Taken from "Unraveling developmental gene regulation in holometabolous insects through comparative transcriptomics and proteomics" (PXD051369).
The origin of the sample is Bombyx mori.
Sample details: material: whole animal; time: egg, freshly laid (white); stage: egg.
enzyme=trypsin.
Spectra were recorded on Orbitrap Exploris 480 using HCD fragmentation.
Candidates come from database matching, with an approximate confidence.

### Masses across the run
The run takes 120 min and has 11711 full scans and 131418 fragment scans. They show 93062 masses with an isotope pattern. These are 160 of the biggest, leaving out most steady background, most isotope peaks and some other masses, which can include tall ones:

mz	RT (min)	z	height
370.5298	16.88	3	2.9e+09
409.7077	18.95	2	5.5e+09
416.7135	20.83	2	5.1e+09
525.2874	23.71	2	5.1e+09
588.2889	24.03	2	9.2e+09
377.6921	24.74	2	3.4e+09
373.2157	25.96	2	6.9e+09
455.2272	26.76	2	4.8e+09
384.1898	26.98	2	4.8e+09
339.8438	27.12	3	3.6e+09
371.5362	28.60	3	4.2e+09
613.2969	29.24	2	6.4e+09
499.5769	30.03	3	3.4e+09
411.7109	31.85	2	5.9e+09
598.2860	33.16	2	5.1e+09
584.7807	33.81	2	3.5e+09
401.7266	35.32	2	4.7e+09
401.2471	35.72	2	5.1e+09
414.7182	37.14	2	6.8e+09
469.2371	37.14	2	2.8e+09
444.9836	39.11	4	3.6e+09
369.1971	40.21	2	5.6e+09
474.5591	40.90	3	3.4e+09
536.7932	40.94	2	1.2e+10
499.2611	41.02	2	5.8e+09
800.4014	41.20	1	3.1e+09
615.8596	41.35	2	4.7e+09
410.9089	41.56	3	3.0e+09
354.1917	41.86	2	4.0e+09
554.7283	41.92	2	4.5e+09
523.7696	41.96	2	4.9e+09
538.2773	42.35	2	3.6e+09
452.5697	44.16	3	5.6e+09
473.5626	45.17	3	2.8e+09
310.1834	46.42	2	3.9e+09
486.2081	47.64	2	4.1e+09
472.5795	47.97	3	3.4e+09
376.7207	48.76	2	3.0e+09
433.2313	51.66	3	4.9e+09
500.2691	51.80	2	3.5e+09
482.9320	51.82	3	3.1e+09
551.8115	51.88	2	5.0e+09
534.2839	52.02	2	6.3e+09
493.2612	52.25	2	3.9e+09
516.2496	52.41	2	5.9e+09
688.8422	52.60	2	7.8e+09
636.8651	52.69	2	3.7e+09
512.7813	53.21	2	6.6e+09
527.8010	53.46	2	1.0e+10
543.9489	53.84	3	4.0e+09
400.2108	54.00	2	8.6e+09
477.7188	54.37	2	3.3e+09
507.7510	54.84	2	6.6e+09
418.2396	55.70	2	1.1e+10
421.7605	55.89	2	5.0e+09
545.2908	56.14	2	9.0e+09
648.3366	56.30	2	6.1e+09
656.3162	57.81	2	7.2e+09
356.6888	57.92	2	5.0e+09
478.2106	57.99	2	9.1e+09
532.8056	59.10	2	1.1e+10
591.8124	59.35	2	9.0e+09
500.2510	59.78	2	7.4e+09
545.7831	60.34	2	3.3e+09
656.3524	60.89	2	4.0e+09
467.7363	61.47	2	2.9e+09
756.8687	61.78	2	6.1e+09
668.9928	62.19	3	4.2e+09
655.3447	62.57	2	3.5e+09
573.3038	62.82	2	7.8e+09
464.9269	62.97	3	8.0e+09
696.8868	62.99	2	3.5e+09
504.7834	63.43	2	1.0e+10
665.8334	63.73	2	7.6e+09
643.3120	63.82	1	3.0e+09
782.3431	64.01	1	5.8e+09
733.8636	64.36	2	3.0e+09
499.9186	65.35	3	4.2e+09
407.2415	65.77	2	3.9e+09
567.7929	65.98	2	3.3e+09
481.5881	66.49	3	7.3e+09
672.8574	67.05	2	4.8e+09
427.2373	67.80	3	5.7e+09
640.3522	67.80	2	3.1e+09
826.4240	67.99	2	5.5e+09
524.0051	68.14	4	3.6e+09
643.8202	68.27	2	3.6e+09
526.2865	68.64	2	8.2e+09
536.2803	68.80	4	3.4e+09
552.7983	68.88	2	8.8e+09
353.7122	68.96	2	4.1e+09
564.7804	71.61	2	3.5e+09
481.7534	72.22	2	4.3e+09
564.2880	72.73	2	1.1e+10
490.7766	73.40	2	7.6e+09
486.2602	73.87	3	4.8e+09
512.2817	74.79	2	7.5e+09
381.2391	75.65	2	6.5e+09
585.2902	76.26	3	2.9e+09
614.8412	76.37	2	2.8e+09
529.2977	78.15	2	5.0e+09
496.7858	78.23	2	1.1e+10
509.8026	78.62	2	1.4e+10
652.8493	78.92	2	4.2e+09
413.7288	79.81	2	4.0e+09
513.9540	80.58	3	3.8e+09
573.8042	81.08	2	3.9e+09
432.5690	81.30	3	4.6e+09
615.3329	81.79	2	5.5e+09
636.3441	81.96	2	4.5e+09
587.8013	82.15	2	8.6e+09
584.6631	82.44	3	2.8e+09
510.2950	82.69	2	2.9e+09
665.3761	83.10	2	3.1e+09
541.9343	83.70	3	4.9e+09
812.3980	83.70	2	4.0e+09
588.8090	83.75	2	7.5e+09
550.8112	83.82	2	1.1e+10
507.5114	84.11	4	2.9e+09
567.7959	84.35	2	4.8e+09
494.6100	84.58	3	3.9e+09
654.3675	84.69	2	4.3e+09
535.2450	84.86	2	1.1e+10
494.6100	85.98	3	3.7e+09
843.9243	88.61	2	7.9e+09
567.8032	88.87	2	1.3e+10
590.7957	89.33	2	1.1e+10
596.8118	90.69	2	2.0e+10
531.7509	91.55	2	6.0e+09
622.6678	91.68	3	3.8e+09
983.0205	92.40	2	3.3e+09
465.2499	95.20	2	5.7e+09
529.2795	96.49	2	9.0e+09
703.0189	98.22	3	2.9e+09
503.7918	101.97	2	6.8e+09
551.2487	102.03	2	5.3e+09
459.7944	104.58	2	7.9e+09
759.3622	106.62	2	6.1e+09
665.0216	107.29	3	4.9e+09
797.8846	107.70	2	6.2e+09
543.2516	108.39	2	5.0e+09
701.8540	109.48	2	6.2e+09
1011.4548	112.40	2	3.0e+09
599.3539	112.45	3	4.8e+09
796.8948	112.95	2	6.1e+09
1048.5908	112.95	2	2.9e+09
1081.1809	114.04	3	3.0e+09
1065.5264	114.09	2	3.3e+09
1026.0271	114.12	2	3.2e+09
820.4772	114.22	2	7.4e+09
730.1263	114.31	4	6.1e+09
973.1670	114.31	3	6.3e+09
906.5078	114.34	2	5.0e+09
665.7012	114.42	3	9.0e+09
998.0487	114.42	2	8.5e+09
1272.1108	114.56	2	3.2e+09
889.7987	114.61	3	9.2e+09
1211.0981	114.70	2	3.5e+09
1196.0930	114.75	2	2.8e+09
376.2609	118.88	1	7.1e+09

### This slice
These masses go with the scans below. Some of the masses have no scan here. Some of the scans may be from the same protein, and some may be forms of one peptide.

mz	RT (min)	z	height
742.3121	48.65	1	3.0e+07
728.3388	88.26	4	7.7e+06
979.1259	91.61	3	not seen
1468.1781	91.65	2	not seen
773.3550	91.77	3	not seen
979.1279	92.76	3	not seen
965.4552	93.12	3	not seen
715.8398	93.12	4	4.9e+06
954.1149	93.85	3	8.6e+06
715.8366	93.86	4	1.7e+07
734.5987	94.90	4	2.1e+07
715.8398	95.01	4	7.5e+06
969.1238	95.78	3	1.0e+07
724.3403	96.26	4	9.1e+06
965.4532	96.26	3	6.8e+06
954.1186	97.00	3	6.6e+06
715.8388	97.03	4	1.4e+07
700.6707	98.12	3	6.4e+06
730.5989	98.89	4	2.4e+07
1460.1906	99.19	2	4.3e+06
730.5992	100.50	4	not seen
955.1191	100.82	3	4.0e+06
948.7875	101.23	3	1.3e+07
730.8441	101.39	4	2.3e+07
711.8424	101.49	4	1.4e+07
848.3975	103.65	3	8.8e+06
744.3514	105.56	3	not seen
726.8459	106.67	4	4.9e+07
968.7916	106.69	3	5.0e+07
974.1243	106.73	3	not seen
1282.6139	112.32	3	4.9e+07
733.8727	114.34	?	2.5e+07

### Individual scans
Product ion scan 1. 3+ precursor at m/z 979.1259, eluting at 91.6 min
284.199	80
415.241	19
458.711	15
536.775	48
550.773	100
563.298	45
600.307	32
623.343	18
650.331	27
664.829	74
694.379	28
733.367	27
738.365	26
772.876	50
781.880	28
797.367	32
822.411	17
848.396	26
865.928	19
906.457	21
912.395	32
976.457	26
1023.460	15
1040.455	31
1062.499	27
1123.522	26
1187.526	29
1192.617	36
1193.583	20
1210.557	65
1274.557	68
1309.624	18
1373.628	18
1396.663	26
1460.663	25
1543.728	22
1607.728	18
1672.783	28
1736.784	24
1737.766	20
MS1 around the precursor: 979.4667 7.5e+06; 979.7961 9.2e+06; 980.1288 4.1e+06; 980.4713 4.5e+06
Likeliest peptide: AIVMAHAPDH(+57.02)VEFSVSFQDM(+15.99)SPQYR
Confidence in the match: good
Ion assignments: {"y4": 563.298, "y5": 650.331, "y6": 797.367, "y7": 912.395, "y8": 1040.455, "y9": 1187.526, "y10": 1274.557, "y11": 1373.628, "y12": 1460.663, "y13": 1607.728, "y14": 1736.784, "b3": 284.199, "b4": 415.241, "b6": 623.343, "b7": 694.379, "b9": 906.457, "b10^2+": 550.773, "b11^2+": 600.307, "b12^2+": 664.829, "b13^2+": 738.365, "b14^2+": 781.880, "y6-CH4SO": 733.367, "y7-CH4SO": 848.396, "y8-CH4SO": 976.457, "y9-CH4SO": 1123.522, "y10-CH4SO": 1210.557, "y11-CH4SO": 1309.624, "y12-CH4SO": 1396.663, "y13-CH4SO": 1543.728, "y14-CH4SO": 1672.783, "b14-H2O^2+": 772.876, "b15-H2O^2+": 822.411, "b16-H2O^2+": 865.928}

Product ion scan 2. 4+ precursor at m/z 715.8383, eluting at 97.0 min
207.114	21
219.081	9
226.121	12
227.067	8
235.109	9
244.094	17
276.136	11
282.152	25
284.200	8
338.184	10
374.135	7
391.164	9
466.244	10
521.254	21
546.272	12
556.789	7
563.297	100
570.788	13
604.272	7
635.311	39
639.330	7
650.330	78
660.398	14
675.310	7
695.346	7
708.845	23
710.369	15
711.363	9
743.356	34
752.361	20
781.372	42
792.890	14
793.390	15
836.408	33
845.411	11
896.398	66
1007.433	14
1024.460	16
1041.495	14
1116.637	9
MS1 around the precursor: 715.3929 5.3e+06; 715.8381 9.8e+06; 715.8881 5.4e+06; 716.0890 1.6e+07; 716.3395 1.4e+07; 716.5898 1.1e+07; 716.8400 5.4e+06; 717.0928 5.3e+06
Compared with scan 1, the neutral mass is about 75.03 Da lighter. Recurring here: scan 1's b3, y4 and y5.
Likeliest peptide: AIVM(+15.99)AHAPD(-18.01)HVEFSVSFQDMSPQYR
Confidence in the match: fair
Lower-ranked matches: AIVMAH(+15.99)APD(-18.01)HVEFSVSFQDMSPQYR (speculative)
The fragments leave the site open.
Ion assignments for the leading candidate: {"y2": 338.184, "y3": 466.244, "y4": 563.297, "y4^2+": 282.152, "y5": 650.330, "y6": 781.372, "y7": 896.398, "y8": 1024.460, "b3": 284.200, "b6": 639.330, "b7": 710.369, "b10": 1041.495, "b10^2+": 521.254, "b11^2+": 570.788, "b12^2+": 635.311, "b13^2+": 708.845, "b14^2+": 752.361, "b16^2+": 845.411, "y4-NH3": 546.272, "y8-NH3": 1007.433, "b14-H2O^2+": 743.356, "b15-H2O^2+": 792.890, "b16-H2O^2+": 836.408, "int. FS-CO": 207.114, "int. M(+15.99)A": 219.081, "int. PQ": 226.121, "int. FS": 235.109, "int. QD": 244.094, "int. FQ": 276.136, "int. FQD": 391.164, "b15-H2O^2+ M+1": 793.390}

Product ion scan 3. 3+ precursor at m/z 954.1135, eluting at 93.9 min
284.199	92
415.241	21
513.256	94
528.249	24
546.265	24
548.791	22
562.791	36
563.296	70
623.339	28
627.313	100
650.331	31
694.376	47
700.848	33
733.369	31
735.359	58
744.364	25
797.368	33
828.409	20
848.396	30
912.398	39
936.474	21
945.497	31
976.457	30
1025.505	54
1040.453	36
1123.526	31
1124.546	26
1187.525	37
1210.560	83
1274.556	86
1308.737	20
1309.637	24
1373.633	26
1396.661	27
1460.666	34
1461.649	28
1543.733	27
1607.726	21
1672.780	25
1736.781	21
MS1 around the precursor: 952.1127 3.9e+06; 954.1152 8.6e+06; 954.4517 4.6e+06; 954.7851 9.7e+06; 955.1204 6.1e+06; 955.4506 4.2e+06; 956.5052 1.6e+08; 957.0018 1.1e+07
Relative to scan 1, this peptide measures about 75.04 Da lighter. Shared peaks include that scan's y7, y8, y9, y10, y11, y12, y13 and y14. Moved by the same mass, divided by the ion's charge: that scan's b10^2+ to 513.256, b11^2+ to 562.791, b12^2+ to 627.313, b13^2+ to 700.848, b14^2+ to 744.364.
Likeliest peptide: AIVMAHAPD(-18.01)HVEFSVSFQDM(+15.99)SPQYR
Confidence in the match: good
Ion assignments: {"y4": 563.296, "y5": 650.331, "y6": 797.368, "y7": 912.398, "y8": 1040.453, "y9": 1187.525, "y10": 1274.556, "y11": 1373.633, "y12": 1460.666, "y13": 1607.726, "y14": 1736.781, "b3": 284.199, "b4": 415.241, "b6": 623.339, "b7": 694.376, "b10": 1025.505, "b10^2+": 513.256, "b11^2+": 562.791, "b12^2+": 627.313, "b13^2+": 700.848, "b14^2+": 744.364, "y6-CH4SO": 733.369, "y7-CH4SO": 848.396, "y8-CH4SO": 976.457, "y9-CH4SO": 1123.526, "y10-CH4SO": 1210.560, "y12-CH4SO": 1396.661, "y13-CH4SO": 1543.733, "y14-CH4SO": 1672.780, "b14-H2O^2+": 735.359, "b16-H2O^2+": 828.409}

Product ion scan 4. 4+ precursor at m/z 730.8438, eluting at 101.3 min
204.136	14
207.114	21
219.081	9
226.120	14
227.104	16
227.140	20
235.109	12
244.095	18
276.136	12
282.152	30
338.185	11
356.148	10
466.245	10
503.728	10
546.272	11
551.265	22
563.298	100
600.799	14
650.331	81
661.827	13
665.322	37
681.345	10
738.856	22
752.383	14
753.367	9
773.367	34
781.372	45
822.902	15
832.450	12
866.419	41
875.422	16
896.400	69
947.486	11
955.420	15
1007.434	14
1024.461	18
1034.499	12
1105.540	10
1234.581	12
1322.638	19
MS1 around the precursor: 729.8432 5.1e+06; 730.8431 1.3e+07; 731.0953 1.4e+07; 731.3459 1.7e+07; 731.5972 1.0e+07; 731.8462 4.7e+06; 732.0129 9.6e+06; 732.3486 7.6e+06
Likeliest peptide: (+42.01)-AIVM(+15.99)AHAPDHVEFSVSFQDMSPQYR
Confidence in the match: fair
Lower-ranked matches: (+42.01)-AIVMAH(+15.99)APDHVEFSVSFQDMSPQYR (speculative)
The fragments leave the site open.
Ion assignments for the leading candidate: {"y2": 338.185, "y3": 466.245, "y4": 563.298, "y4^2+": 282.152, "y5": 650.331, "y6": 781.372, "y7": 896.400, "y8": 1024.461, "b2": 227.140, "b6": 681.345, "b7": 752.383, "b10^2+": 551.265, "b11^2+": 600.799, "b12^2+": 665.322, "b13^2+": 738.856, "b16^2+": 875.422, "y4-NH3": 546.272, "y8-NH3": 1007.434, "y8-H2O^2+": 503.728, "b14-H2O^2+": 773.367, "b15-H2O^2+": 822.902, "b16-H2O^2+": 866.419, "int. FS-CO": 207.114, "int. M(+15.99)A": 219.081, "int. PQ": 226.120, "int. FS": 235.109, "int. QD": 244.095, "int. FQ": 276.136}

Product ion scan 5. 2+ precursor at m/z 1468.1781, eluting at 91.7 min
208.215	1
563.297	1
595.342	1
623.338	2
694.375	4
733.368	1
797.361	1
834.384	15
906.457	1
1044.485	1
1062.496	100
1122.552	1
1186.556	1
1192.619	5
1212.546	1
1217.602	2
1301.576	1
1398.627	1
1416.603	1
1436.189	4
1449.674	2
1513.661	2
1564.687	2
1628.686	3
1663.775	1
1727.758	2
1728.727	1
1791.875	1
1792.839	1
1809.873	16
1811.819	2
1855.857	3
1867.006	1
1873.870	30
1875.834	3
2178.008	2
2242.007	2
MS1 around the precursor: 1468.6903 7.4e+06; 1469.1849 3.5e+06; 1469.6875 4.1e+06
Likeliest peptide: AIVMAHAPDH(+57.02)VEFSVSFQDM(+15.99)SPQYR
Confidence in the match: speculative
Lower-ranked matches: AIVMAHAPDHVEFSVSFQD(+57.02)M(+15.99)SPQYR (speculative)
The fragments leave the site open.
Ion assignments for the leading candidate: {"y4": 563.297, "y6": 797.361, "y18": 2242.007, "b6": 623.338, "b7": 694.375, "b9": 906.457, "y6-CH4SO": 733.368, "y18-CH4SO": 2178.008, "a6": 595.342, "parent-CH4SO^2+": 1436.189}

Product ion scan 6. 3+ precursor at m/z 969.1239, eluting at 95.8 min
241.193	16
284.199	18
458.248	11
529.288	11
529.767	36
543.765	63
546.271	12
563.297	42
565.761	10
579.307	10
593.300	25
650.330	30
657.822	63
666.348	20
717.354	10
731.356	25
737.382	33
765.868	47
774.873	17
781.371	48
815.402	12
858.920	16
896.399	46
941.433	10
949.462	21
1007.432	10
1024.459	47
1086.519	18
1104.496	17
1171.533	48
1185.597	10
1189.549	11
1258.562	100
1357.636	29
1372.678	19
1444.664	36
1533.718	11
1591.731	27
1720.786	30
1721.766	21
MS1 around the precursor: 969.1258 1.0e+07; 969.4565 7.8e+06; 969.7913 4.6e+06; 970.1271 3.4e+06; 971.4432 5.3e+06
Likeliest peptide: (+43.01)-AIVMAHAPDHVEFSVSFQDMSPQYR
Confidence in the match: speculative
Ion assignments: {"y4": 563.297, "y5": 650.330, "y6": 781.371, "y7": 896.399, "y8": 1024.459, "y9": 1171.533, "y10": 1258.562, "y11": 1357.636, "y12": 1444.664, "y13": 1591.731, "y14": 1720.786, "b4": 458.248, "b5": 529.288, "b6": 666.348, "b7": 737.382, "b9": 949.462, "b10": 1086.519, "b10^2+": 543.765, "b11": 1185.597, "b11^2+": 593.300, "b12^2+": 657.822, "b13^2+": 731.356, "b14^2+": 774.873, "y4-NH3": 546.271, "y8-NH3": 1007.432, "b14-H2O^2+": 765.868, "b15-H2O^2+": 815.402, "b16-H2O^2+": 858.920}

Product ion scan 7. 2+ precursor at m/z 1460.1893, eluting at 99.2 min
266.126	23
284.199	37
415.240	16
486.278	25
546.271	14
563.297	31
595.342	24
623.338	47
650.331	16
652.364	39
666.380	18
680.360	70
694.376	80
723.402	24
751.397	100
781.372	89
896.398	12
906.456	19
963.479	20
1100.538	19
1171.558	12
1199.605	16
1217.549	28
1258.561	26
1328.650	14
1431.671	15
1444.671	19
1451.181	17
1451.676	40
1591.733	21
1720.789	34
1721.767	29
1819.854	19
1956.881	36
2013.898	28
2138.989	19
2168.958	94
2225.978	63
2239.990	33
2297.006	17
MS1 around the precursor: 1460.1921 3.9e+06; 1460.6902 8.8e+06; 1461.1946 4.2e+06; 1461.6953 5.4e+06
Likeliest peptide: not identified

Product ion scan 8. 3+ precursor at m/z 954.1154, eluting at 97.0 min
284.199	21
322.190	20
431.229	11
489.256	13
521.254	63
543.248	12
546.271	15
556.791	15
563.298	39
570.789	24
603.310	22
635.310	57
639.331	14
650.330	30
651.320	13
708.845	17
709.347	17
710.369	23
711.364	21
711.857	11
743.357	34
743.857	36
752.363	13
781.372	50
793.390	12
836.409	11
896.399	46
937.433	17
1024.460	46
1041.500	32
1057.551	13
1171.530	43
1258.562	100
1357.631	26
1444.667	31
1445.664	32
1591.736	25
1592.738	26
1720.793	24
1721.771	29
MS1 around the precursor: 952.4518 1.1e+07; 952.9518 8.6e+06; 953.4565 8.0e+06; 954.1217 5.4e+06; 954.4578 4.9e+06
Same precursor as scan 3, but 3 min later. A modification may sit on another residue here, which would move the fragments between the two sites. Recurring here: that scan's b3, y4 and y5.
Likeliest peptide: AIVM(+15.99)AHAPD(-18.01)HVEFSVSFQDMSPQYR
Confidence in the match: fair
Lower-ranked matches: AIVMAH(+15.99)APD(-18.01)HVEFSVSFQDMSPQYR (speculative)
The fragments leave the site open.
Ion assignments for the leading candidate: {"y4": 563.298, "y5": 650.330, "y6": 781.372, "y7": 896.399, "y8": 1024.460, "y9": 1171.530, "y10": 1258.562, "y11": 1357.631, "y12": 1444.667, "y13": 1591.736, "b3": 284.199, "b6": 639.331, "b7": 710.369, "b10": 1041.500, "b10^2+": 521.254, "b11^2+": 570.789, "b12^2+": 635.310, "b13^2+": 708.845, "b14^2+": 752.363, "y4-NH3": 546.271, "b14-H2O^2+": 743.357, "b16-H2O^2+": 836.409, "b13^2+ M+1": 709.347, "b14-H2O^2+ M+1": 743.857, "y12 M+1": 1445.664, "y13 M+1": 1592.738}

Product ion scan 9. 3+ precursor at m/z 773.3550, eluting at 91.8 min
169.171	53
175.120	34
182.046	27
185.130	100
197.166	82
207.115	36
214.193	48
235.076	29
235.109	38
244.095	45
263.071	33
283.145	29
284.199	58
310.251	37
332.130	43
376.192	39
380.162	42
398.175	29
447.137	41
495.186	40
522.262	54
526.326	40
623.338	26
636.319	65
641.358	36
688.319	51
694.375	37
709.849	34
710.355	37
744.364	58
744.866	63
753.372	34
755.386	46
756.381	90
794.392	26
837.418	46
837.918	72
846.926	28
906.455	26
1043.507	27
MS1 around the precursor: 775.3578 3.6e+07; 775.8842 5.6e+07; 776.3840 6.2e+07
Relative to scan 1, the neutral mass is about 617.31 Da lighter. The peaks in common include that scan's b3, b6, b7 and b9.
Likeliest peptide: AIVMAHAPDHVEFSVSFQDMS
Confidence in the match: good
Ion assignments: {"b2": 185.130, "b3": 284.199, "b6": 623.338, "b7": 694.375, "b9": 906.455, "b10": 1043.507, "b10^2+": 522.262, "b12^2+": 636.319, "b13^2+": 709.849, "b14^2+": 753.372, "b14-H2O^2+": 744.364, "b16-H2O^2+": 837.418, "int. VEF": 376.192, "b13^2+ M+1": 710.355, "b14-H2O^2+ M+1": 744.866, "b16-H2O^2+ M+1": 837.918}

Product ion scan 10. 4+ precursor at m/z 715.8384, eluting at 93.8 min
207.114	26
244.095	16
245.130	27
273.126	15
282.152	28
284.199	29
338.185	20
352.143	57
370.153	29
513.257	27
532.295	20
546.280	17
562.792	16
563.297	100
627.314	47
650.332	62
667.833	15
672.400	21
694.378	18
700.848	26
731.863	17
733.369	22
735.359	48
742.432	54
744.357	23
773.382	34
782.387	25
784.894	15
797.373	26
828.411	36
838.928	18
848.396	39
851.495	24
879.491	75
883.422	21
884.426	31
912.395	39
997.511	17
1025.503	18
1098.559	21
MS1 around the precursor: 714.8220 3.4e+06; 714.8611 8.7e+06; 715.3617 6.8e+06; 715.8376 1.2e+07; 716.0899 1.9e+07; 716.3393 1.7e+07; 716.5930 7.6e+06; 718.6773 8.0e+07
The same neutral mass as scan 3, at another charge and at about the same time. Recurring here: that scan's b11^2+, b12^2+, b13^2+, b14^2+, y4, y5, y6 and y7.
Likeliest peptide: AIVMAHAPD(-18.01)HVEFSVSFQDM(+15.99)SPQYR
Confidence in the match: good
Ion assignments: {"y2": 338.185, "y4": 563.297, "y4^2+": 282.152, "y5": 650.332, "y6": 797.373, "y7": 912.395, "b3": 284.199, "b7": 694.378, "b10": 1025.503, "b10^2+": 513.257, "b11^2+": 562.792, "b12^2+": 627.314, "b13^2+": 700.848, "b14^2+": 744.357, "y6-CH4SO": 733.369, "y7-CH4SO": 848.396, "b14-H2O^2+": 735.359, "b15-H2O^2+": 784.894, "b16-H2O^2+": 828.411, "a10": 997.511, "int. QD": 244.095}

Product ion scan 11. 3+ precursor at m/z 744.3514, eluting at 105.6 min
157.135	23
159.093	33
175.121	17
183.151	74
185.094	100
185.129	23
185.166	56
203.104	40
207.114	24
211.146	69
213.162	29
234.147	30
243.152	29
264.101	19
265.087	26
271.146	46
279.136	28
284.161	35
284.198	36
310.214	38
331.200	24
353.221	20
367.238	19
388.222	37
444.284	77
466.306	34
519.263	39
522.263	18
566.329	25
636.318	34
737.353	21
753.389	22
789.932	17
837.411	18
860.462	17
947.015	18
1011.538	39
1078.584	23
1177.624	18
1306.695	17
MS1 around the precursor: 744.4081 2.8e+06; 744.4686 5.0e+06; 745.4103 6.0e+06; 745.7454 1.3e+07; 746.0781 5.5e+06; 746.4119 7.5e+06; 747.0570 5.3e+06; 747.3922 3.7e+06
Compared with scan 9, the neutral mass is about 87.01 Da lighter. The peaks in common include that scan's b2, b3, b10^2+ and b12^2+.
Likeliest peptide: AIVMAHAPDHVEFSVSFQDM
Confidence in the match: fair
Ion assignments: {"y2": 265.087, "b2": 185.129, "b3": 284.198, "b10^2+": 522.263, "b12^2+": 636.318, "b16-H2O^2+": 837.411, "a2": 157.135}

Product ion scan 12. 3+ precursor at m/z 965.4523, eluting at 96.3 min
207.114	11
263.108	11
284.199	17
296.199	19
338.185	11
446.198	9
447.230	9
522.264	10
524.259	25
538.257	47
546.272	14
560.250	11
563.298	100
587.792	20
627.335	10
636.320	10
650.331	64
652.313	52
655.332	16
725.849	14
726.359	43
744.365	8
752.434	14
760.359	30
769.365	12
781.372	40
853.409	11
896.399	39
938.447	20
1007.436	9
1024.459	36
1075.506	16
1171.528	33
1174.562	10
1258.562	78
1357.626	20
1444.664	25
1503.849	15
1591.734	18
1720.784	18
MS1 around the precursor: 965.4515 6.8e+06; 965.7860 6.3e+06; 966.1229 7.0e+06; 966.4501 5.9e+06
Relative to scan 1, this peptide measures about 41.02 Da lighter. Shared peaks include that scan's b3, y4 and y5.
Likeliest peptide: AIVM(+31.99)AHAPDHVEFSVSFQDMSPQYR
Confidence in the match: good
Ion assignments: {"y2": 338.185, "y4": 563.298, "y5": 650.331, "y6": 781.372, "y7": 896.399, "y8": 1024.459, "y9": 1171.528, "y10": 1258.562, "y11": 1357.626, "y12": 1444.664, "y13": 1591.734, "y14": 1720.784, "b3": 284.199, "b4": 447.230, "b6": 655.332, "b7": 726.359, "b9": 938.447, "b10": 1075.506, "b10^2+": 538.257, "b11^2+": 587.792, "b12^2+": 652.313, "b13^2+": 725.849, "b14^2+": 769.365, "y4-NH3": 546.272, "y8-NH3": 1007.436, "b14-H2O^2+": 760.359, "b16-H2O^2+": 853.409, "a6": 627.335, "int. VM(+31.99)": 263.108}

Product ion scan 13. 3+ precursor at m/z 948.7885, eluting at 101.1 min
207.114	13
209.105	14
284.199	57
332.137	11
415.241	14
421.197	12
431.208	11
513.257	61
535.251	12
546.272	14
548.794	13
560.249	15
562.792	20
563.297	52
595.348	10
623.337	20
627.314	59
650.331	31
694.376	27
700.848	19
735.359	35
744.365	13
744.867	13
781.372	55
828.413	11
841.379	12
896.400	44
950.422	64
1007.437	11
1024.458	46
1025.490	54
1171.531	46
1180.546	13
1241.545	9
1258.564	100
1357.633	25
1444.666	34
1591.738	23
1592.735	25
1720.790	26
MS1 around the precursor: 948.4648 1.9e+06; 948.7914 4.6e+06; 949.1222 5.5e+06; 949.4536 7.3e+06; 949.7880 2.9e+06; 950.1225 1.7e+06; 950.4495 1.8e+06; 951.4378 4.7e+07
Against scan 3, this peptide measures about 15.98 Da lighter. Shared peaks include that scan's b7, b10^2+, b11^2+, b12^2+, b13^2+, b14^2+, y4 and y5. Shifted by that mass: scan 3's y8 to 1024.458, y9 to 1171.531, y10 to 1258.564, y11 to 1357.633, y12 to 1444.666.
Likeliest peptide: AIVMAHAPD(-18.01)HVEFSVSFQDMSPQYR
Confidence in the match: good
Ion assignments: {"y4": 563.297, "y5": 650.331, "y6": 781.372, "y7": 896.400, "y8": 1024.458, "y9": 1171.531, "y10": 1258.564, "y11": 1357.633, "y12": 1444.666, "y13": 1591.738, "y14": 1720.790, "b3": 284.199, "b4": 415.241, "b6": 623.337, "b7": 694.376, "b10^2+": 513.257, "b11^2+": 562.792, "b12^2+": 627.314, "b13^2+": 700.848, "b14^2+": 744.365, "y4-NH3": 546.272, "y8-NH3": 1007.437, "y10-NH3": 1241.545, "b14-H2O^2+": 735.359, "b16-H2O^2+": 828.413, "a6": 595.348, "int. AH": 209.105, "int. PD(-18.01)H": 332.137, "int. PD(-18.01)HV": 431.208, "int. PD(-18.01)HVE": 560.249, "b14^2+ M+1": 744.867, "y13 M+1": 1592.735}

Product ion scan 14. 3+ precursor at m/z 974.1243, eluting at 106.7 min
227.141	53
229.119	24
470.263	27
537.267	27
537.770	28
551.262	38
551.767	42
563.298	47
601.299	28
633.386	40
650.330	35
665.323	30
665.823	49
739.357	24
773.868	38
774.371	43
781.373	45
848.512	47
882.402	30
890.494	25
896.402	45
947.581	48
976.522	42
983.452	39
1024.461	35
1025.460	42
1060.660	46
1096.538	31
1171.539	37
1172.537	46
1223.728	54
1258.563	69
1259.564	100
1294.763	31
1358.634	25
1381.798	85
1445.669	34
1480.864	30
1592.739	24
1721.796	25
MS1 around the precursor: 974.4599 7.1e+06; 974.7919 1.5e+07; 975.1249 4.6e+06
Likeliest peptide: unidentified

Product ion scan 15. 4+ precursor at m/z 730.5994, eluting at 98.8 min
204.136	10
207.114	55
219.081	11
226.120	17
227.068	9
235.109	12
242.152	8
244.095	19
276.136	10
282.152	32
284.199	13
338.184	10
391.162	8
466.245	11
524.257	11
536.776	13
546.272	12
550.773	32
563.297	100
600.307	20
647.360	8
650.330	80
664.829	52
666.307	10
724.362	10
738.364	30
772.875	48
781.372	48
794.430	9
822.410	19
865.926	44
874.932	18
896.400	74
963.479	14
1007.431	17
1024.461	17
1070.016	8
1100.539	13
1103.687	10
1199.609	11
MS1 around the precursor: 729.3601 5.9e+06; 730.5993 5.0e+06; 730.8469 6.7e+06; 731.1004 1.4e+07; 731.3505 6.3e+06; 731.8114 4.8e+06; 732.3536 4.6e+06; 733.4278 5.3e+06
Likeliest peptide: AIVMAH(+57.02)APDHVEFSVSFQDMSPQYR
Confidence in the match: tentative
Lower-ranked matches: AIVMAHAPD(+57.02)HVEFSVSFQDMSPQYR (speculative); AIVM(+57.02)AHAPDHVEFSVSFQDMSPQYR (speculative); (+57.02)-AIVMAHAPDHVEFSVSFQDMSPQYR (speculative)
The fragments leave the site open.
Ion assignments for the leading candidate: {"y2": 338.184, "y3": 466.245, "y4": 563.297, "y4^2+": 282.152, "y5": 650.330, "y6": 781.372, "y7": 896.400, "y8": 1024.461, "b3": 284.199, "b9": 963.479, "b10": 1100.539, "b10^2+": 550.773, "b11": 1199.609, "b11^2+": 600.307, "b12^2+": 664.829, "b13^2+": 738.364, "b16^2+": 874.932, "b19^2+": 1070.016, "y4-NH3": 546.272, "y8-NH3": 1007.431, "b14-H2O^2+": 772.875, "b15-H2O^2+": 822.410, "b16-H2O^2+": 865.926, "int. FS-CO": 207.114, "int. MS": 219.081, "int. PQ": 226.120, "int. FS": 235.109, "int. QD": 244.095, "int. FQ": 276.136, "int. FQD": 391.162}

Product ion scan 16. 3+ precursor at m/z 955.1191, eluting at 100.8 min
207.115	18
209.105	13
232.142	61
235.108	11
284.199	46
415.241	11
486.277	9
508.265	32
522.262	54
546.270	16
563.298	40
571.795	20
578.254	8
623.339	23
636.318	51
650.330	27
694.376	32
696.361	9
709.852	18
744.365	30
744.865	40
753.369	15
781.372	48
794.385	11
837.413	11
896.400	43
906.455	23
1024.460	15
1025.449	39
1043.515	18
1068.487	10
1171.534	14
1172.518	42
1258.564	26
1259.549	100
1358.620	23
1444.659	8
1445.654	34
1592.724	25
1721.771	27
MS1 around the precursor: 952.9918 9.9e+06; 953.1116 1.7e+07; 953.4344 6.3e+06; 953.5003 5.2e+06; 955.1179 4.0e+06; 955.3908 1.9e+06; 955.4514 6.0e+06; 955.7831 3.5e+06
Relative to scan 13, this peptide measures about 18.99 Da heavier. The peaks in common include scan 13's b3, b4, b6, b7, y4, y5, y6 and y7.
Likeliest peptide: AIVMAHAPDHVEFSVSFQ(+0.98)DMSPQYR
Confidence in the match: good
Ion assignments: {"y4": 563.298, "y5": 650.330, "y6": 781.372, "y7": 896.400, "y8": 1025.449, "y9": 1172.518, "y10": 1259.549, "y11": 1358.620, "y12": 1445.654, "y13": 1592.724, "y14": 1721.771, "b3": 284.199, "b4": 415.241, "b5": 486.277, "b6": 623.339, "b7": 694.376, "b9": 906.455, "b10": 1043.515, "b10^2+": 522.262, "b11^2+": 571.795, "b12^2+": 636.318, "b13^2+": 709.852, "b14^2+": 753.369, "y4-NH3": 546.270, "y9-NH3^2+": 578.254, "b14-H2O^2+": 744.365, "b16-H2O^2+": 837.413, "int. FS-CO": 207.115, "int. AH": 209.105, "int. FS": 235.108, "b14-H2O^2+ M+1": 744.865}

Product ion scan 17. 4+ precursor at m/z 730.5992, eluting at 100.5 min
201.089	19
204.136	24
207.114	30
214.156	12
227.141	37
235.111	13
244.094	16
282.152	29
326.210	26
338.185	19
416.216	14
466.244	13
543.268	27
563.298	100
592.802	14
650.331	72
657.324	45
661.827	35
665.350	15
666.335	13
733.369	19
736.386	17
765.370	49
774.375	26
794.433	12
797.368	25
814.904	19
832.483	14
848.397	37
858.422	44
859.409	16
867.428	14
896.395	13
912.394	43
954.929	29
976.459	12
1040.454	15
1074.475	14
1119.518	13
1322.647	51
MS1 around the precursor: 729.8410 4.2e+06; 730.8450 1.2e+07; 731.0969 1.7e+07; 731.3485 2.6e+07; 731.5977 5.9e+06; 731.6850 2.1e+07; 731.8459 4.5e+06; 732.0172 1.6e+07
Likeliest peptide: AIVMAH(+57.02)APDHVEFSVSFQDMSPQYR
Confidence in the match: speculative
Lower-ranked matches: AIVMAHAPDH(+57.02)VEFSVSFQDMSPQYR (speculative); (+57.02)-AIVMAHAPDHVEFSVSFQDMSPQYR (speculative)
The fragments leave the site open.
Ion assignments for the leading candidate: {"y2": 338.185, "y3": 466.244, "y4": 563.298, "y4^2+": 282.152, "y5": 650.331, "y7": 896.395}

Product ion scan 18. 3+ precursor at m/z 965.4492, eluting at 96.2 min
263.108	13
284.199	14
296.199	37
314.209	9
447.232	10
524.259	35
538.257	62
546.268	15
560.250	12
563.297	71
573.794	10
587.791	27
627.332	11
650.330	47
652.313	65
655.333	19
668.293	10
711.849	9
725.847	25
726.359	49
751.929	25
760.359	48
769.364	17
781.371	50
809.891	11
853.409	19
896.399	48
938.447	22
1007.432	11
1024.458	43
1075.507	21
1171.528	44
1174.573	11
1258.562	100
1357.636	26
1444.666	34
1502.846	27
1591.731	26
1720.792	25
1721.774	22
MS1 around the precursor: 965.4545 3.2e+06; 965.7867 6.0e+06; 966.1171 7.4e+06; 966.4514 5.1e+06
The same precursor as scan 12 and at about the same time. Recurring here: that scan's y6, y7, y8, y9, y10, y11, y12 and y13.
Likeliest peptide: AIVM(+31.99)AHAPDHVEFSVSFQDMSPQYR
Confidence in the match: good
Ion assignments: {"y4": 563.297, "y5": 650.330, "y6": 781.371, "y7": 896.399, "y8": 1024.458, "y9": 1171.528, "y10": 1258.562, "y11": 1357.636, "y12": 1444.666, "y13": 1591.731, "b3": 284.199, "b4": 447.232, "b6": 655.333, "b7": 726.359, "b9": 938.447, "b10": 1075.507, "b10^2+": 538.257, "b11": 1174.573, "b11^2+": 587.791, "b12^2+": 652.313, "b13^2+": 725.847, "b14^2+": 769.364, "y4-NH3": 546.268, "y8-NH3": 1007.432, "b14-H2O^2+": 760.359, "b15-H2O^2+": 809.891, "b16-H2O^2+": 853.409, "a6": 627.332, "int. VM(+31.99)": 263.108}

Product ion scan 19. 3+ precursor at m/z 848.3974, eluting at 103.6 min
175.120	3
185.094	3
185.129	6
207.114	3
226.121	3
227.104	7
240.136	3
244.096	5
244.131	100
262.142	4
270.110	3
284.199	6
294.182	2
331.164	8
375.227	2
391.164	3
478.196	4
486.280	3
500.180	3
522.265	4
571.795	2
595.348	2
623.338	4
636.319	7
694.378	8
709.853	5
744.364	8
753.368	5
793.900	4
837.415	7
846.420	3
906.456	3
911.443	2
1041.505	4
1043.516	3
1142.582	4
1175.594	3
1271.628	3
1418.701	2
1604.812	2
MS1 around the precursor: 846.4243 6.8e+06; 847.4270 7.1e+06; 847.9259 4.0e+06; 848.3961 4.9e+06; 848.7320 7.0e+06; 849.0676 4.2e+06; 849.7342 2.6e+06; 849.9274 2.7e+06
Compared with scan 9, this peptide measures about 225.13 Da heavier. The peaks in common include scan 9's b6, b7, b9, b10, b10^2+, b12^2+, b13^2+ and b14^2+.
Likeliest peptide: AIVMAHAPDHVEFSVSFQDMSPQ
Confidence in the match: firm
Ion assignments: {"y2": 244.131, "y3": 331.164, "b2": 185.129, "b3": 284.199, "b5": 486.280, "b6": 623.338, "b7": 694.378, "b9": 906.456, "b10": 1043.516, "b10^2+": 522.265, "b11": 1142.582, "b11^2+": 571.795, "b12": 1271.628, "b12^2+": 636.319, "b13": 1418.701, "b13^2+": 709.853, "b14^2+": 753.368, "b15": 1604.812, "b16^2+": 846.420, "b19^2+": 1041.505, "y2-H2O": 226.121, "y2-NH3": 227.104, "b14-H2O^2+": 744.364, "b15-H2O^2+": 793.900, "b16-H2O^2+": 837.415, "int. SP": 185.094, "int. QD": 244.096, "int. FQD": 391.164, "int. SFQD": 478.196}

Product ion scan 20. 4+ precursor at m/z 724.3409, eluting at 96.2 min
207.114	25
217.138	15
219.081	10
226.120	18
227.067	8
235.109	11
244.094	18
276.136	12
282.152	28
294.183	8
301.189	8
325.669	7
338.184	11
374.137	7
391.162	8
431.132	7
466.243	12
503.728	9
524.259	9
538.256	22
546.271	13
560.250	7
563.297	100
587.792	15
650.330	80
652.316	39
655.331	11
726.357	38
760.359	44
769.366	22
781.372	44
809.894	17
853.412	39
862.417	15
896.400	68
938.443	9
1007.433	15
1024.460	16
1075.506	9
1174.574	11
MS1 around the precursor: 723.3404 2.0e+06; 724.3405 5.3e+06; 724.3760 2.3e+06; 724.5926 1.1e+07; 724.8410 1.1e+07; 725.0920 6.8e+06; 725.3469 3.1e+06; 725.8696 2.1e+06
The same neutral mass as scan 12, at another charge and at about the same time. The peaks in common include that scan's b12^2+, b14^2+, y2, y4, y5, y6, y7 and y8.
Likeliest peptide: AIVM(+31.99)AHAPDHVEFSVSFQDMSPQYR
Confidence in the match: good
Ion assignments: {"y2": 338.184, "y3": 466.243, "y4": 563.297, "y4^2+": 282.152, "y5": 650.330, "y5^2+": 325.669, "y6": 781.372, "y7": 896.400, "y8": 1024.460, "b6": 655.331, "b9": 938.443, "b10": 1075.506, "b10^2+": 538.256, "b11": 1174.574, "b11^2+": 587.792, "b12^2+": 652.316, "b14^2+": 769.366, "b15^3+": 546.271, "b16^2+": 862.417, "y8-NH3": 1007.433, "y8-H2O^2+": 503.728, "b14-H2O^2+": 760.359, "b15-H2O^2+": 809.894, "b16-H2O^2+": 853.412, "int. FS-CO": 207.114, "int. MS": 219.081, "int. PQ": 226.120, "int. FS": 235.109, "int. QD": 244.094, "int. FQ": 276.136, "int. FQD": 391.162}

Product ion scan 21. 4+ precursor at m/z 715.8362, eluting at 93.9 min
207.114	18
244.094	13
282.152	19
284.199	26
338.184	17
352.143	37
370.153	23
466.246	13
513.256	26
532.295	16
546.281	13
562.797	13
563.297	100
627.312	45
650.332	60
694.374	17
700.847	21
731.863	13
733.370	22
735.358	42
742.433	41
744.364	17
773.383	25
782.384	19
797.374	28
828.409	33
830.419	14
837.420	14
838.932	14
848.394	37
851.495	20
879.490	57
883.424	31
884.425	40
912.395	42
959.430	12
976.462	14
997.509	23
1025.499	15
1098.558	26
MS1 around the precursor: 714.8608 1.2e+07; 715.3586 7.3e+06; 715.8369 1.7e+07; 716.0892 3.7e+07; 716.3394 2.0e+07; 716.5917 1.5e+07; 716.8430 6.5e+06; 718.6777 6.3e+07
Same neutral mass as scan 3, in a different charge state and at about the same time. Recurring here: scan 3's b10, b10^2+, b12^2+, b13^2+, b14^2+, y4, y5 and y7.
Likeliest peptide: AIVMAHAPD(-18.01)HVEFSVSFQDM(+15.99)SPQYR
Confidence in the match: good
Ion assignments: {"y2": 338.184, "y3": 466.246, "y4": 563.297, "y4^2+": 282.152, "y5": 650.332, "y7": 912.395, "b3": 284.199, "b7": 694.374, "b10": 1025.499, "b10^2+": 513.256, "b12^2+": 627.312, "b13^2+": 700.847, "b14^2+": 744.364, "b16^2+": 837.420, "y6-CH4SO": 733.370, "y7-CH4SO": 848.394, "b14-H2O^2+": 735.358, "b16-H2O^2+": 828.409, "a10": 997.509, "int. QD": 244.094}

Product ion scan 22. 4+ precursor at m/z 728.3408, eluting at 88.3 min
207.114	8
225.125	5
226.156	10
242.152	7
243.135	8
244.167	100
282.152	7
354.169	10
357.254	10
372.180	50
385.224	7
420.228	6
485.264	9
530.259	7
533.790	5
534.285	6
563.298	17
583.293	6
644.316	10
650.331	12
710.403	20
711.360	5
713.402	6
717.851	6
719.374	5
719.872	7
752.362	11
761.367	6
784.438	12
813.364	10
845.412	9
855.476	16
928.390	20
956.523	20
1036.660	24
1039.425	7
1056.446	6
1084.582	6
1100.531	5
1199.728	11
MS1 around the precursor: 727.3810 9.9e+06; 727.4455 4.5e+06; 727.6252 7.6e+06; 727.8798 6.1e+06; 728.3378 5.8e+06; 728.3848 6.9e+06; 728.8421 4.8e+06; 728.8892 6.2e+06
Likeliest peptide: AIVM(+15.99)AHAPDHVEFSVSFQDM(+31.99)SPQYR
Confidence in the match: speculative
Ion assignments: {"y4": 563.298, "y4^2+": 282.152, "y5": 650.331, "y6": 813.364, "y7": 928.390, "y8": 1056.446, "b10^2+": 530.259, "b12^2+": 644.316, "b13^2+": 717.851, "b14^2+": 761.367, "y8-NH3": 1039.425, "b14-H2O^2+": 752.362, "b16-H2O^2+": 845.412}

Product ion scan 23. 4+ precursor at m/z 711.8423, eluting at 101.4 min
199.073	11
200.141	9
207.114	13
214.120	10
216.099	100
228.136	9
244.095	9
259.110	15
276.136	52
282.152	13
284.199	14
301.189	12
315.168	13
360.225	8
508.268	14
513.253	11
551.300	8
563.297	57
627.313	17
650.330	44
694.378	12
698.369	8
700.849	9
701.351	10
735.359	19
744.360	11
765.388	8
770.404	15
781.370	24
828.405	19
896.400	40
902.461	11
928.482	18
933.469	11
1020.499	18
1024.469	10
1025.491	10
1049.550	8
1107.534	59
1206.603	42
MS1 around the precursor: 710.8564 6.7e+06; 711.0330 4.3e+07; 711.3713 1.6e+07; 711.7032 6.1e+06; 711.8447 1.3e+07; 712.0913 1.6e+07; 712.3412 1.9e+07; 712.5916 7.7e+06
Likeliest peptide: AIVMAHAPD(-18.01)HVEFSVSFQDMSPQYR
Confidence in the match: speculative
Ion assignments: {"y4": 563.297, "y4^2+": 282.152, "y5": 650.330, "y6": 781.370, "y7": 896.400, "y8": 1024.469, "b3": 284.199, "b7": 694.378, "b10": 1025.491, "b10^2+": 513.253, "b12^2+": 627.313, "b13^2+": 700.849, "b14^2+": 744.360, "b14-H2O^2+": 735.359, "b16-H2O^2+": 828.405, "b13^2+ M+1": 701.351}

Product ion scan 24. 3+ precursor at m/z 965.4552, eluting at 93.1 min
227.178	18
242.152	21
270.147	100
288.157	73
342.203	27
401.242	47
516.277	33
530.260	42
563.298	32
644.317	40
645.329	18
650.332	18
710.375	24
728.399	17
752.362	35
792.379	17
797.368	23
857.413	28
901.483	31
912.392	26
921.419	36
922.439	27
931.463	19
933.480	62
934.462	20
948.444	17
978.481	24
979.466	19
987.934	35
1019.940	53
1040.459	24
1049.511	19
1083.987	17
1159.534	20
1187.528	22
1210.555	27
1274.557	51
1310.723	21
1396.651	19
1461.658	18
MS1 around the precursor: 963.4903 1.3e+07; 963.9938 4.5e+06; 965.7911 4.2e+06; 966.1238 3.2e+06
Likeliest peptide: AIVM(+15.99)AHAPDHVEFSVSFQDM(+15.99)SPQYR
Confidence in the match: speculative
Ion assignments: {"y4": 563.298, "y5": 650.332, "y6": 797.368, "y7": 912.392, "y8": 1040.459, "y9": 1187.528, "y10": 1274.557, "b7": 710.375, "b10^2+": 530.260, "b12^2+": 644.317, "y10-CH4SO": 1210.555, "y18-H2O^2+": 1083.987, "b14-H2O^2+": 752.362}

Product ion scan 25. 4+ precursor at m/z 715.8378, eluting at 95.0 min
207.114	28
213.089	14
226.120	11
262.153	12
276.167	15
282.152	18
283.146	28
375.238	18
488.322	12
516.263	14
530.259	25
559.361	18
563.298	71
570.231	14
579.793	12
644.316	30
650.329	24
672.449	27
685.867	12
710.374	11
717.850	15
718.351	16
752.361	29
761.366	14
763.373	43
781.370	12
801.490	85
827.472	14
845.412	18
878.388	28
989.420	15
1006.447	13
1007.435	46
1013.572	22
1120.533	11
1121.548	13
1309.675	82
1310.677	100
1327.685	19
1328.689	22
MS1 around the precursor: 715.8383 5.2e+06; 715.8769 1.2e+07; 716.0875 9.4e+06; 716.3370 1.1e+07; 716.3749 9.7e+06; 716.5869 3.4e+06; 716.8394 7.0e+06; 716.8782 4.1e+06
Likeliest peptide: AIVM(+15.99)AHAPDHVEFSVSFQD(-18.01)MSPQYR
Confidence in the match: speculative
Ion assignments: {"y4": 563.298, "y4^2+": 282.152, "y5": 650.329, "y6": 781.370, "y7": 878.388, "y8": 1006.447, "b7": 710.374, "b10^2+": 530.259, "b11^2+": 579.793, "b12^2+": 644.316, "b13^2+": 717.850, "b14^2+": 761.366, "y8-NH3": 989.420, "b14-H2O^2+": 752.361, "b16-H2O^2+": 845.412, "b13^2+ M+1": 718.351}

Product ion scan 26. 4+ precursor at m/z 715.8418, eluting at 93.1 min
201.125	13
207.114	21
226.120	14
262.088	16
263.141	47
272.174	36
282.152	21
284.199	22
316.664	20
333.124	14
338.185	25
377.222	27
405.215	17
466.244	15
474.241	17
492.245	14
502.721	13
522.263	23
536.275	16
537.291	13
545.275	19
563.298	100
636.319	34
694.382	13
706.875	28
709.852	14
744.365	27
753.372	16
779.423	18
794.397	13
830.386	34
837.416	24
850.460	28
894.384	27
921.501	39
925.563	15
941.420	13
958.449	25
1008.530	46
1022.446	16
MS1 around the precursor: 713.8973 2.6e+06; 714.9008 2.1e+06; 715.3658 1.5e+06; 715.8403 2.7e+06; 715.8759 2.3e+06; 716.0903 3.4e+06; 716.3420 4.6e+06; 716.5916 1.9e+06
Likeliest peptide: AIVMAHAPDHVEFSVSFQDM(+15.99)S(-18.01)PQYR
Confidence in the match: tentative
Lower-ranked matches: AIVMAHAPDHVEFSVSFQD(-18.01)M(+15.99)SPQYR (speculative)
The fragments leave the site open.
Ion assignments for the leading candidate: {"y2": 338.185, "y3": 466.244, "y4": 563.298, "y4^2+": 282.152, "y5^2+": 316.664, "y7": 894.384, "y8": 1022.446, "b3": 284.199, "b7": 694.382, "b10^2+": 522.263, "b12^2+": 636.319, "b13^2+": 709.852, "b14^2+": 753.372, "y7-CH4SO": 830.386, "y8-CH4SO": 958.449, "y8-H2O^2+": 502.721, "b14-H2O^2+": 744.365, "b16-H2O^2+": 837.416, "int. PQ": 226.120}

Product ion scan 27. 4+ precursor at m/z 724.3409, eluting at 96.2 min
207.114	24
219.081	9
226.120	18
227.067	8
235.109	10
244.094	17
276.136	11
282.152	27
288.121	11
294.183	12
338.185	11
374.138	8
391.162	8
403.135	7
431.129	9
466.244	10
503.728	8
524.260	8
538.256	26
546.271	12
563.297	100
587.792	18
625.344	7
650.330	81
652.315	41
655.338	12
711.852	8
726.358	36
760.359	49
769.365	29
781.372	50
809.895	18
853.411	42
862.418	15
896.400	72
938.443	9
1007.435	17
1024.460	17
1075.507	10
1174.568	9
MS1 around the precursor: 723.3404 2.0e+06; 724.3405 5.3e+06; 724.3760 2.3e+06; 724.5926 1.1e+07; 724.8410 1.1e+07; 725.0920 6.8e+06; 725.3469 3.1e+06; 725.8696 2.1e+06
The same precursor as scan 20 and at about the same time. Recurring here: scan 20's y2, y3, y4, y4^2+, y5, y6, y7 and y8.
Likeliest peptide: AIVM(+31.99)AHAPDHVEFSVSFQDMSPQYR
Confidence in the match: good
Ion assignments: {"y2": 338.185, "y3": 466.244, "y4": 563.297, "y4^2+": 282.152, "y5": 650.330, "y6": 781.372, "y7": 896.400, "y8": 1024.460, "b9": 938.443, "b10": 1075.507, "b10^2+": 538.256, "b11": 1174.568, "b11^2+": 587.792, "b12^2+": 652.315, "b14^2+": 769.365, "b15^3+": 546.271, "b16^2+": 862.418, "y8-NH3": 1007.435, "y8-H2O^2+": 503.728, "b14-H2O^2+": 760.359, "b15-H2O^2+": 809.895, "b16-H2O^2+": 853.411, "int. FS-CO": 207.114, "int. MS": 219.081, "int. PQ": 226.120, "int. FS": 235.109, "int. QD": 244.094, "int. FQ": 276.136, "int. FQD": 391.162}

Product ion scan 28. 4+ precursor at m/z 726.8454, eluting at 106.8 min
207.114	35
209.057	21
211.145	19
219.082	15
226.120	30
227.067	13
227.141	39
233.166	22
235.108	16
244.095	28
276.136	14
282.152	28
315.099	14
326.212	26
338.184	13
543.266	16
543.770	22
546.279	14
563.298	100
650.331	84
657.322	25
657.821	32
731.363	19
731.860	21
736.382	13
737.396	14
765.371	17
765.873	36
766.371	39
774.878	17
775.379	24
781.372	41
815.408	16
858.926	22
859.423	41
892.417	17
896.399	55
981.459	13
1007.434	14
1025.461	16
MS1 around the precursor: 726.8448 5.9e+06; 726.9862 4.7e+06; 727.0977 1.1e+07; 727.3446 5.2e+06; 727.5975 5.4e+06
Likeliest peptide: (+42.01)-AIVMAHAPDHVEFSVSFQDMSPQYR
Confidence in the match: tentative
Ion assignments: {"y2": 338.184, "y4": 563.298, "y4^2+": 282.152, "y5": 650.331, "y6": 781.372, "y7": 896.399, "b2": 227.141, "b3": 326.212, "b7": 736.382, "b10^2+": 543.266, "b12^2+": 657.322, "y4-NH3": 546.279, "y8-NH3": 1007.434, "b14-H2O^2+": 765.371, "int. FS-CO": 207.114, "int. MS": 219.082, "int. PQ": 226.120, "int. FS": 235.108, "int. QD": 244.095, "int. FQ": 276.136, "b10^2+ M+1": 543.770, "b12^2+ M+1": 657.821}

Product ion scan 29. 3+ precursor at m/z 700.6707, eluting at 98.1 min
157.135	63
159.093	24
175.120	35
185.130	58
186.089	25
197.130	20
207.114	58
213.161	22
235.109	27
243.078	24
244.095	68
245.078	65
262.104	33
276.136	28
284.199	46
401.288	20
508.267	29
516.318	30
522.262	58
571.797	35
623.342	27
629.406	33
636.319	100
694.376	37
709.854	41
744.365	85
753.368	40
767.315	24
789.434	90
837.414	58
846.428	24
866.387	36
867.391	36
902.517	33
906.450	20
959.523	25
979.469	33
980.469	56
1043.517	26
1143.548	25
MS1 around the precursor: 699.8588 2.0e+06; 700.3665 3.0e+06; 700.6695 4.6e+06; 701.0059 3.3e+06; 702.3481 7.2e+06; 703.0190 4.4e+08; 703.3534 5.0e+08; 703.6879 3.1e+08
Against scan 9, the neutral mass is about 218.05 Da lighter. The peaks in common include that scan's b6, b7, b9, b10, b10^2+, b12^2+, b13^2+ and b14^2+.
Likeliest peptide: AIVMAHAPDHVEFSVSFQD
Confidence in the match: firm
Ion assignments: {"y2": 262.104, "b2": 185.130, "b3": 284.199, "b6": 623.342, "b7": 694.376, "b9": 906.450, "b10": 1043.517, "b10^2+": 522.262, "b11^2+": 571.797, "b12^2+": 636.319, "b13^2+": 709.854, "b14^2+": 753.368, "b16^2+": 846.428, "y2-H2O": 244.095, "y2-NH3": 245.078, "b14-H2O^2+": 744.365, "b16-H2O^2+": 837.414, "a2": 157.135, "int. FS-CO": 207.114, "int. IV": 213.161, "int. FS": 235.109, "int. FQ": 276.136}

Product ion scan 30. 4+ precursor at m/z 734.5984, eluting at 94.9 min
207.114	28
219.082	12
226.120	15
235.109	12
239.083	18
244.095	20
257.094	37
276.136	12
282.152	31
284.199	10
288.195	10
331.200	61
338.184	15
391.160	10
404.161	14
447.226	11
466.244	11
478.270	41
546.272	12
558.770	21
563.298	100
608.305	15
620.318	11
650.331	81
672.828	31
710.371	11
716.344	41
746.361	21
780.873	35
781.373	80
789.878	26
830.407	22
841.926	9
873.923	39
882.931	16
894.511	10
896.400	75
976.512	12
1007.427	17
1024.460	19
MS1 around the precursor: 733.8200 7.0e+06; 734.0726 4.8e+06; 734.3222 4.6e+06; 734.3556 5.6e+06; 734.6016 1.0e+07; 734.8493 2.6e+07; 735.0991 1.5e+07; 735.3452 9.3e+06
Same neutral mass as scan 1, at another charge, but 3 min later. A modification may sit on another residue here, which would move the fragments between the two sites. The peaks in common include that scan's b3, y4 and y5.
Likeliest peptide: AIVM(+15.99)AHAPDH(+57.02)VEFSVSFQDMSPQYR
Confidence in the match: tentative
Lower-ranked matches: AIVM(+15.99)AHAPD(+57.02)HVEFSVSFQDMSPQYR (speculative); AIVMAH(+15.99)APDH(+57.02)VEFSVSFQDMSPQYR (speculative)
The fragments leave the site open.
Ion assignments for the leading candidate: {"y2": 338.184, "y3": 466.244, "y4": 563.298, "y4^2+": 282.152, "y5": 650.331, "y6": 781.373, "y7": 896.400, "y8": 1024.460, "b3": 284.199, "b7": 710.371, "b10^2+": 558.770, "b11^2+": 608.305, "b12^2+": 672.828, "b13^2+": 746.361, "b14^2+": 789.878, "b16^2+": 882.931, "y4-NH3": 546.272, "y8-NH3": 1007.427, "b14-H2O^2+": 780.873, "b15-H2O^2+": 830.407, "b16-H2O^2+": 873.923, "int. FS-CO": 207.114, "int. M(+15.99)A": 219.082, "int. PQ": 226.120, "int. FS": 235.109, "int. QD": 244.095, "int. FQ": 276.136}

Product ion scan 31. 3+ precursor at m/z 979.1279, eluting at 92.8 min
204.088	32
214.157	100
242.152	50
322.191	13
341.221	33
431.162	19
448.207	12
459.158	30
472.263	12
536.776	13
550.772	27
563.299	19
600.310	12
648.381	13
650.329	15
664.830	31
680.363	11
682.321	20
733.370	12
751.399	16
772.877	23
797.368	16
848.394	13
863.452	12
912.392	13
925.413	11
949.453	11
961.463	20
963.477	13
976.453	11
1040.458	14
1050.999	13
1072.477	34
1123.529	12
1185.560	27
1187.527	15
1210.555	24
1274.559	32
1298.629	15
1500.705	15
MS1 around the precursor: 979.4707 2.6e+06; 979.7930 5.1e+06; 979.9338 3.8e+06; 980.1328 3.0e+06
The same precursor as scan 1. A modification may sit on another residue here, which would move the fragments between the two sites. Shared peaks include that scan's b12^2+, y4, y5, y6, y7, y8, y9 and y10.
Likeliest peptide: (+57.02)-AIVMAHAPDHVEFSVSFQDM(+15.99)SPQYR
Confidence in the match: fair
Ion assignments: {"y4": 563.299, "y5": 650.329, "y6": 797.368, "y7": 912.392, "y8": 1040.458, "y9": 1187.527, "y10": 1274.559, "b2": 242.152, "b3": 341.221, "b4": 472.263, "b6": 680.363, "b7": 751.399, "b9": 963.477, "b10^2+": 550.772, "b11^2+": 600.310, "b12^2+": 664.830, "y6-CH4SO": 733.370, "y7-CH4SO": 848.394, "y8-CH4SO": 976.453, "y9-CH4SO": 1123.529, "y10-CH4SO": 1210.555, "b14-H2O^2+": 772.877, "a2": 214.157}

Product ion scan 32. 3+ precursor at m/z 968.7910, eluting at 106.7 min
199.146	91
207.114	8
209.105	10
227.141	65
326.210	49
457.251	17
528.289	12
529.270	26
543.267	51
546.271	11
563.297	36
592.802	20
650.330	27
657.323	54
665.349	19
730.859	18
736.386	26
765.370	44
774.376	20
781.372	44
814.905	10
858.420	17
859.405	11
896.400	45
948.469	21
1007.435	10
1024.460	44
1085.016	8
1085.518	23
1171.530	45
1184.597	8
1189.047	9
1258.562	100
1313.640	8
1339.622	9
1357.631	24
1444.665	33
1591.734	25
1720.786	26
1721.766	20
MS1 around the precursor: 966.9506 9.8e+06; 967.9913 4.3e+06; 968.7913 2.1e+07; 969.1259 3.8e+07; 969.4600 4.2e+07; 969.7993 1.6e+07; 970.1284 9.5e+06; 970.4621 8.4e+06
Compared with scan 12, the neutral mass is about 10.02 Da heavier. The peaks in common include that scan's y7, y8, y9, y10, y11, y12, y13 and y14. Moved by the same mass: scan 12's b4 to 457.251, b6 to 665.349, b7 to 736.386, b9 to 948.469, b10 to 1085.518.
Likeliest peptide: (+42.01)-AIVMAHAPDHVEFSVSFQDMSPQYR
Confidence in the match: good
Ion assignments: {"y4": 563.297, "y5": 650.330, "y6": 781.372, "y7": 896.400, "y8": 1024.460, "y9": 1171.530, "y10": 1258.562, "y11": 1357.631, "y12": 1444.665, "y13": 1591.734, "y14": 1720.786, "y20^2+": 1189.047, "y23^2+": 1339.622, "b2": 227.141, "b3": 326.210, "b4": 457.251, "b5": 528.289, "b6": 665.349, "b7": 736.386, "b9": 948.469, "b10": 1085.518, "b10^2+": 543.267, "b11": 1184.597, "b11^2+": 592.802, "b12": 1313.640, "b12^2+": 657.323, "b13^2+": 730.859, "b14^2+": 774.376, "y4-NH3": 546.271, "y8-NH3": 1007.435, "b14-H2O^2+": 765.370, "b15-H2O^2+": 814.905, "b16-H2O^2+": 858.420, "a2": 199.146, "int. AH": 209.105}

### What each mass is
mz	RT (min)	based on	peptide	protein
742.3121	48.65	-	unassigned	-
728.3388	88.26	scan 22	AIVM(+15.99)AHAPDHVEFSVSFQDM(+31.99)SPQYR (only a guess)	VG, if the peptide is right
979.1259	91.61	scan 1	AIVMAHAPDH(+57.02)VEFSVSFQDM(+15.99)SPQYR	VG
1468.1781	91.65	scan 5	AIVMAHAPDH(+57.02)VEFSVSFQDM(+15.99)SPQYR (only a guess)	VG, if the peptide is right
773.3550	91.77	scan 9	AIVMAHAPDHVEFSVSFQDMS	VG
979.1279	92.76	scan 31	(+57.02)-AIVMAHAPDHVEFSVSFQDM(+15.99)SPQYR (uncertain)	VG, if the peptide is right
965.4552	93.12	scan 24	AIVM(+15.99)AHAPDHVEFSVSFQDM(+15.99)SPQYR (only a guess)	VG, if the peptide is right
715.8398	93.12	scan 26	AIVMAHAPDHVEFSVSFQDM(+15.99)S(-18.01)PQYR (site uncertain)	VG
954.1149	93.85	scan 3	AIVMAHAPD(-18.01)HVEFSVSFQDM(+15.99)SPQYR	VG
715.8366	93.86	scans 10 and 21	AIVMAHAPD(-18.01)HVEFSVSFQDM(+15.99)SPQYR	VG
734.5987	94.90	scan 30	AIVM(+15.99)AHAPDH(+57.02)VEFSVSFQDMSPQYR (uncertain)	VG, if the peptide is right
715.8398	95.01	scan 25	AIVM(+15.99)AHAPDHVEFSVSFQD(-18.01)MSPQYR (only a guess)	VG, if the peptide is right
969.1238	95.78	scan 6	(+43.01)-AIVMAHAPDHVEFSVSFQDMSPQYR (only a guess)	VG, if the peptide is right
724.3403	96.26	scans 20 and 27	AIVM(+31.99)AHAPDHVEFSVSFQDMSPQYR	VG
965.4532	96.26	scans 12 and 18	AIVM(+31.99)AHAPDHVEFSVSFQDMSPQYR	VG
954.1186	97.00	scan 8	AIVM(+15.99)AHAPD(-18.01)HVEFSVSFQDMSPQYR (site uncertain)	VG
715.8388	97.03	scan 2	AIVM(+15.99)AHAPD(-18.01)HVEFSVSFQDMSPQYR (site uncertain)	VG
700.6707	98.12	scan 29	AIVMAHAPDHVEFSVSFQD	VG
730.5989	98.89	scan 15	AIVMAH(+57.02)APDHVEFSVSFQDMSPQYR (only a guess)	VG, if the peptide is right
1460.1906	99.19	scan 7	unassigned	-
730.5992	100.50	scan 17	AIVMAH(+57.02)APDHVEFSVSFQDMSPQYR (only a guess)	VG, if the peptide is right
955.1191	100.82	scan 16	AIVMAHAPDHVEFSVSFQ(+0.98)DMSPQYR	VG
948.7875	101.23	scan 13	AIVMAHAPD(-18.01)HVEFSVSFQDMSPQYR	VG
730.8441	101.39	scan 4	(+42.01)-AIVM(+15.99)AHAPDHVEFSVSFQDMSPQYR (uncertain)	VG, if the peptide is right
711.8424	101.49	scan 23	AIVMAHAPD(-18.01)HVEFSVSFQDMSPQYR (only a guess)	VG, if the peptide is right
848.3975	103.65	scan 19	AIVMAHAPDHVEFSVSFQDMSPQ	VG
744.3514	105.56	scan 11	AIVMAHAPDHVEFSVSFQDM (uncertain)	VG, if the peptide is right
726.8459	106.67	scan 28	(+42.01)-AIVMAHAPDHVEFSVSFQDMSPQYR (only a guess)	VG, if the peptide is right
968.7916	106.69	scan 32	(+42.01)-AIVMAHAPDHVEFSVSFQDMSPQYR	VG
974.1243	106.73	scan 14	unassigned	-
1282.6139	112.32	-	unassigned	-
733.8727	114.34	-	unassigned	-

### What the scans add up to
- Scans 1, 2, 3, 8, 9, 10, 12, 13, 16, 18, 19, 20, 21, 26, 27, 29 and 32: 4 peptides of Vitellogenin (VG, Q27309). These scans cover residues 1332-1356 of its 1782 residues. Scans 4, 5, 6, 11, 15, 17, 22, 23, 24, 25, 28, 30 and 31 may belong here too.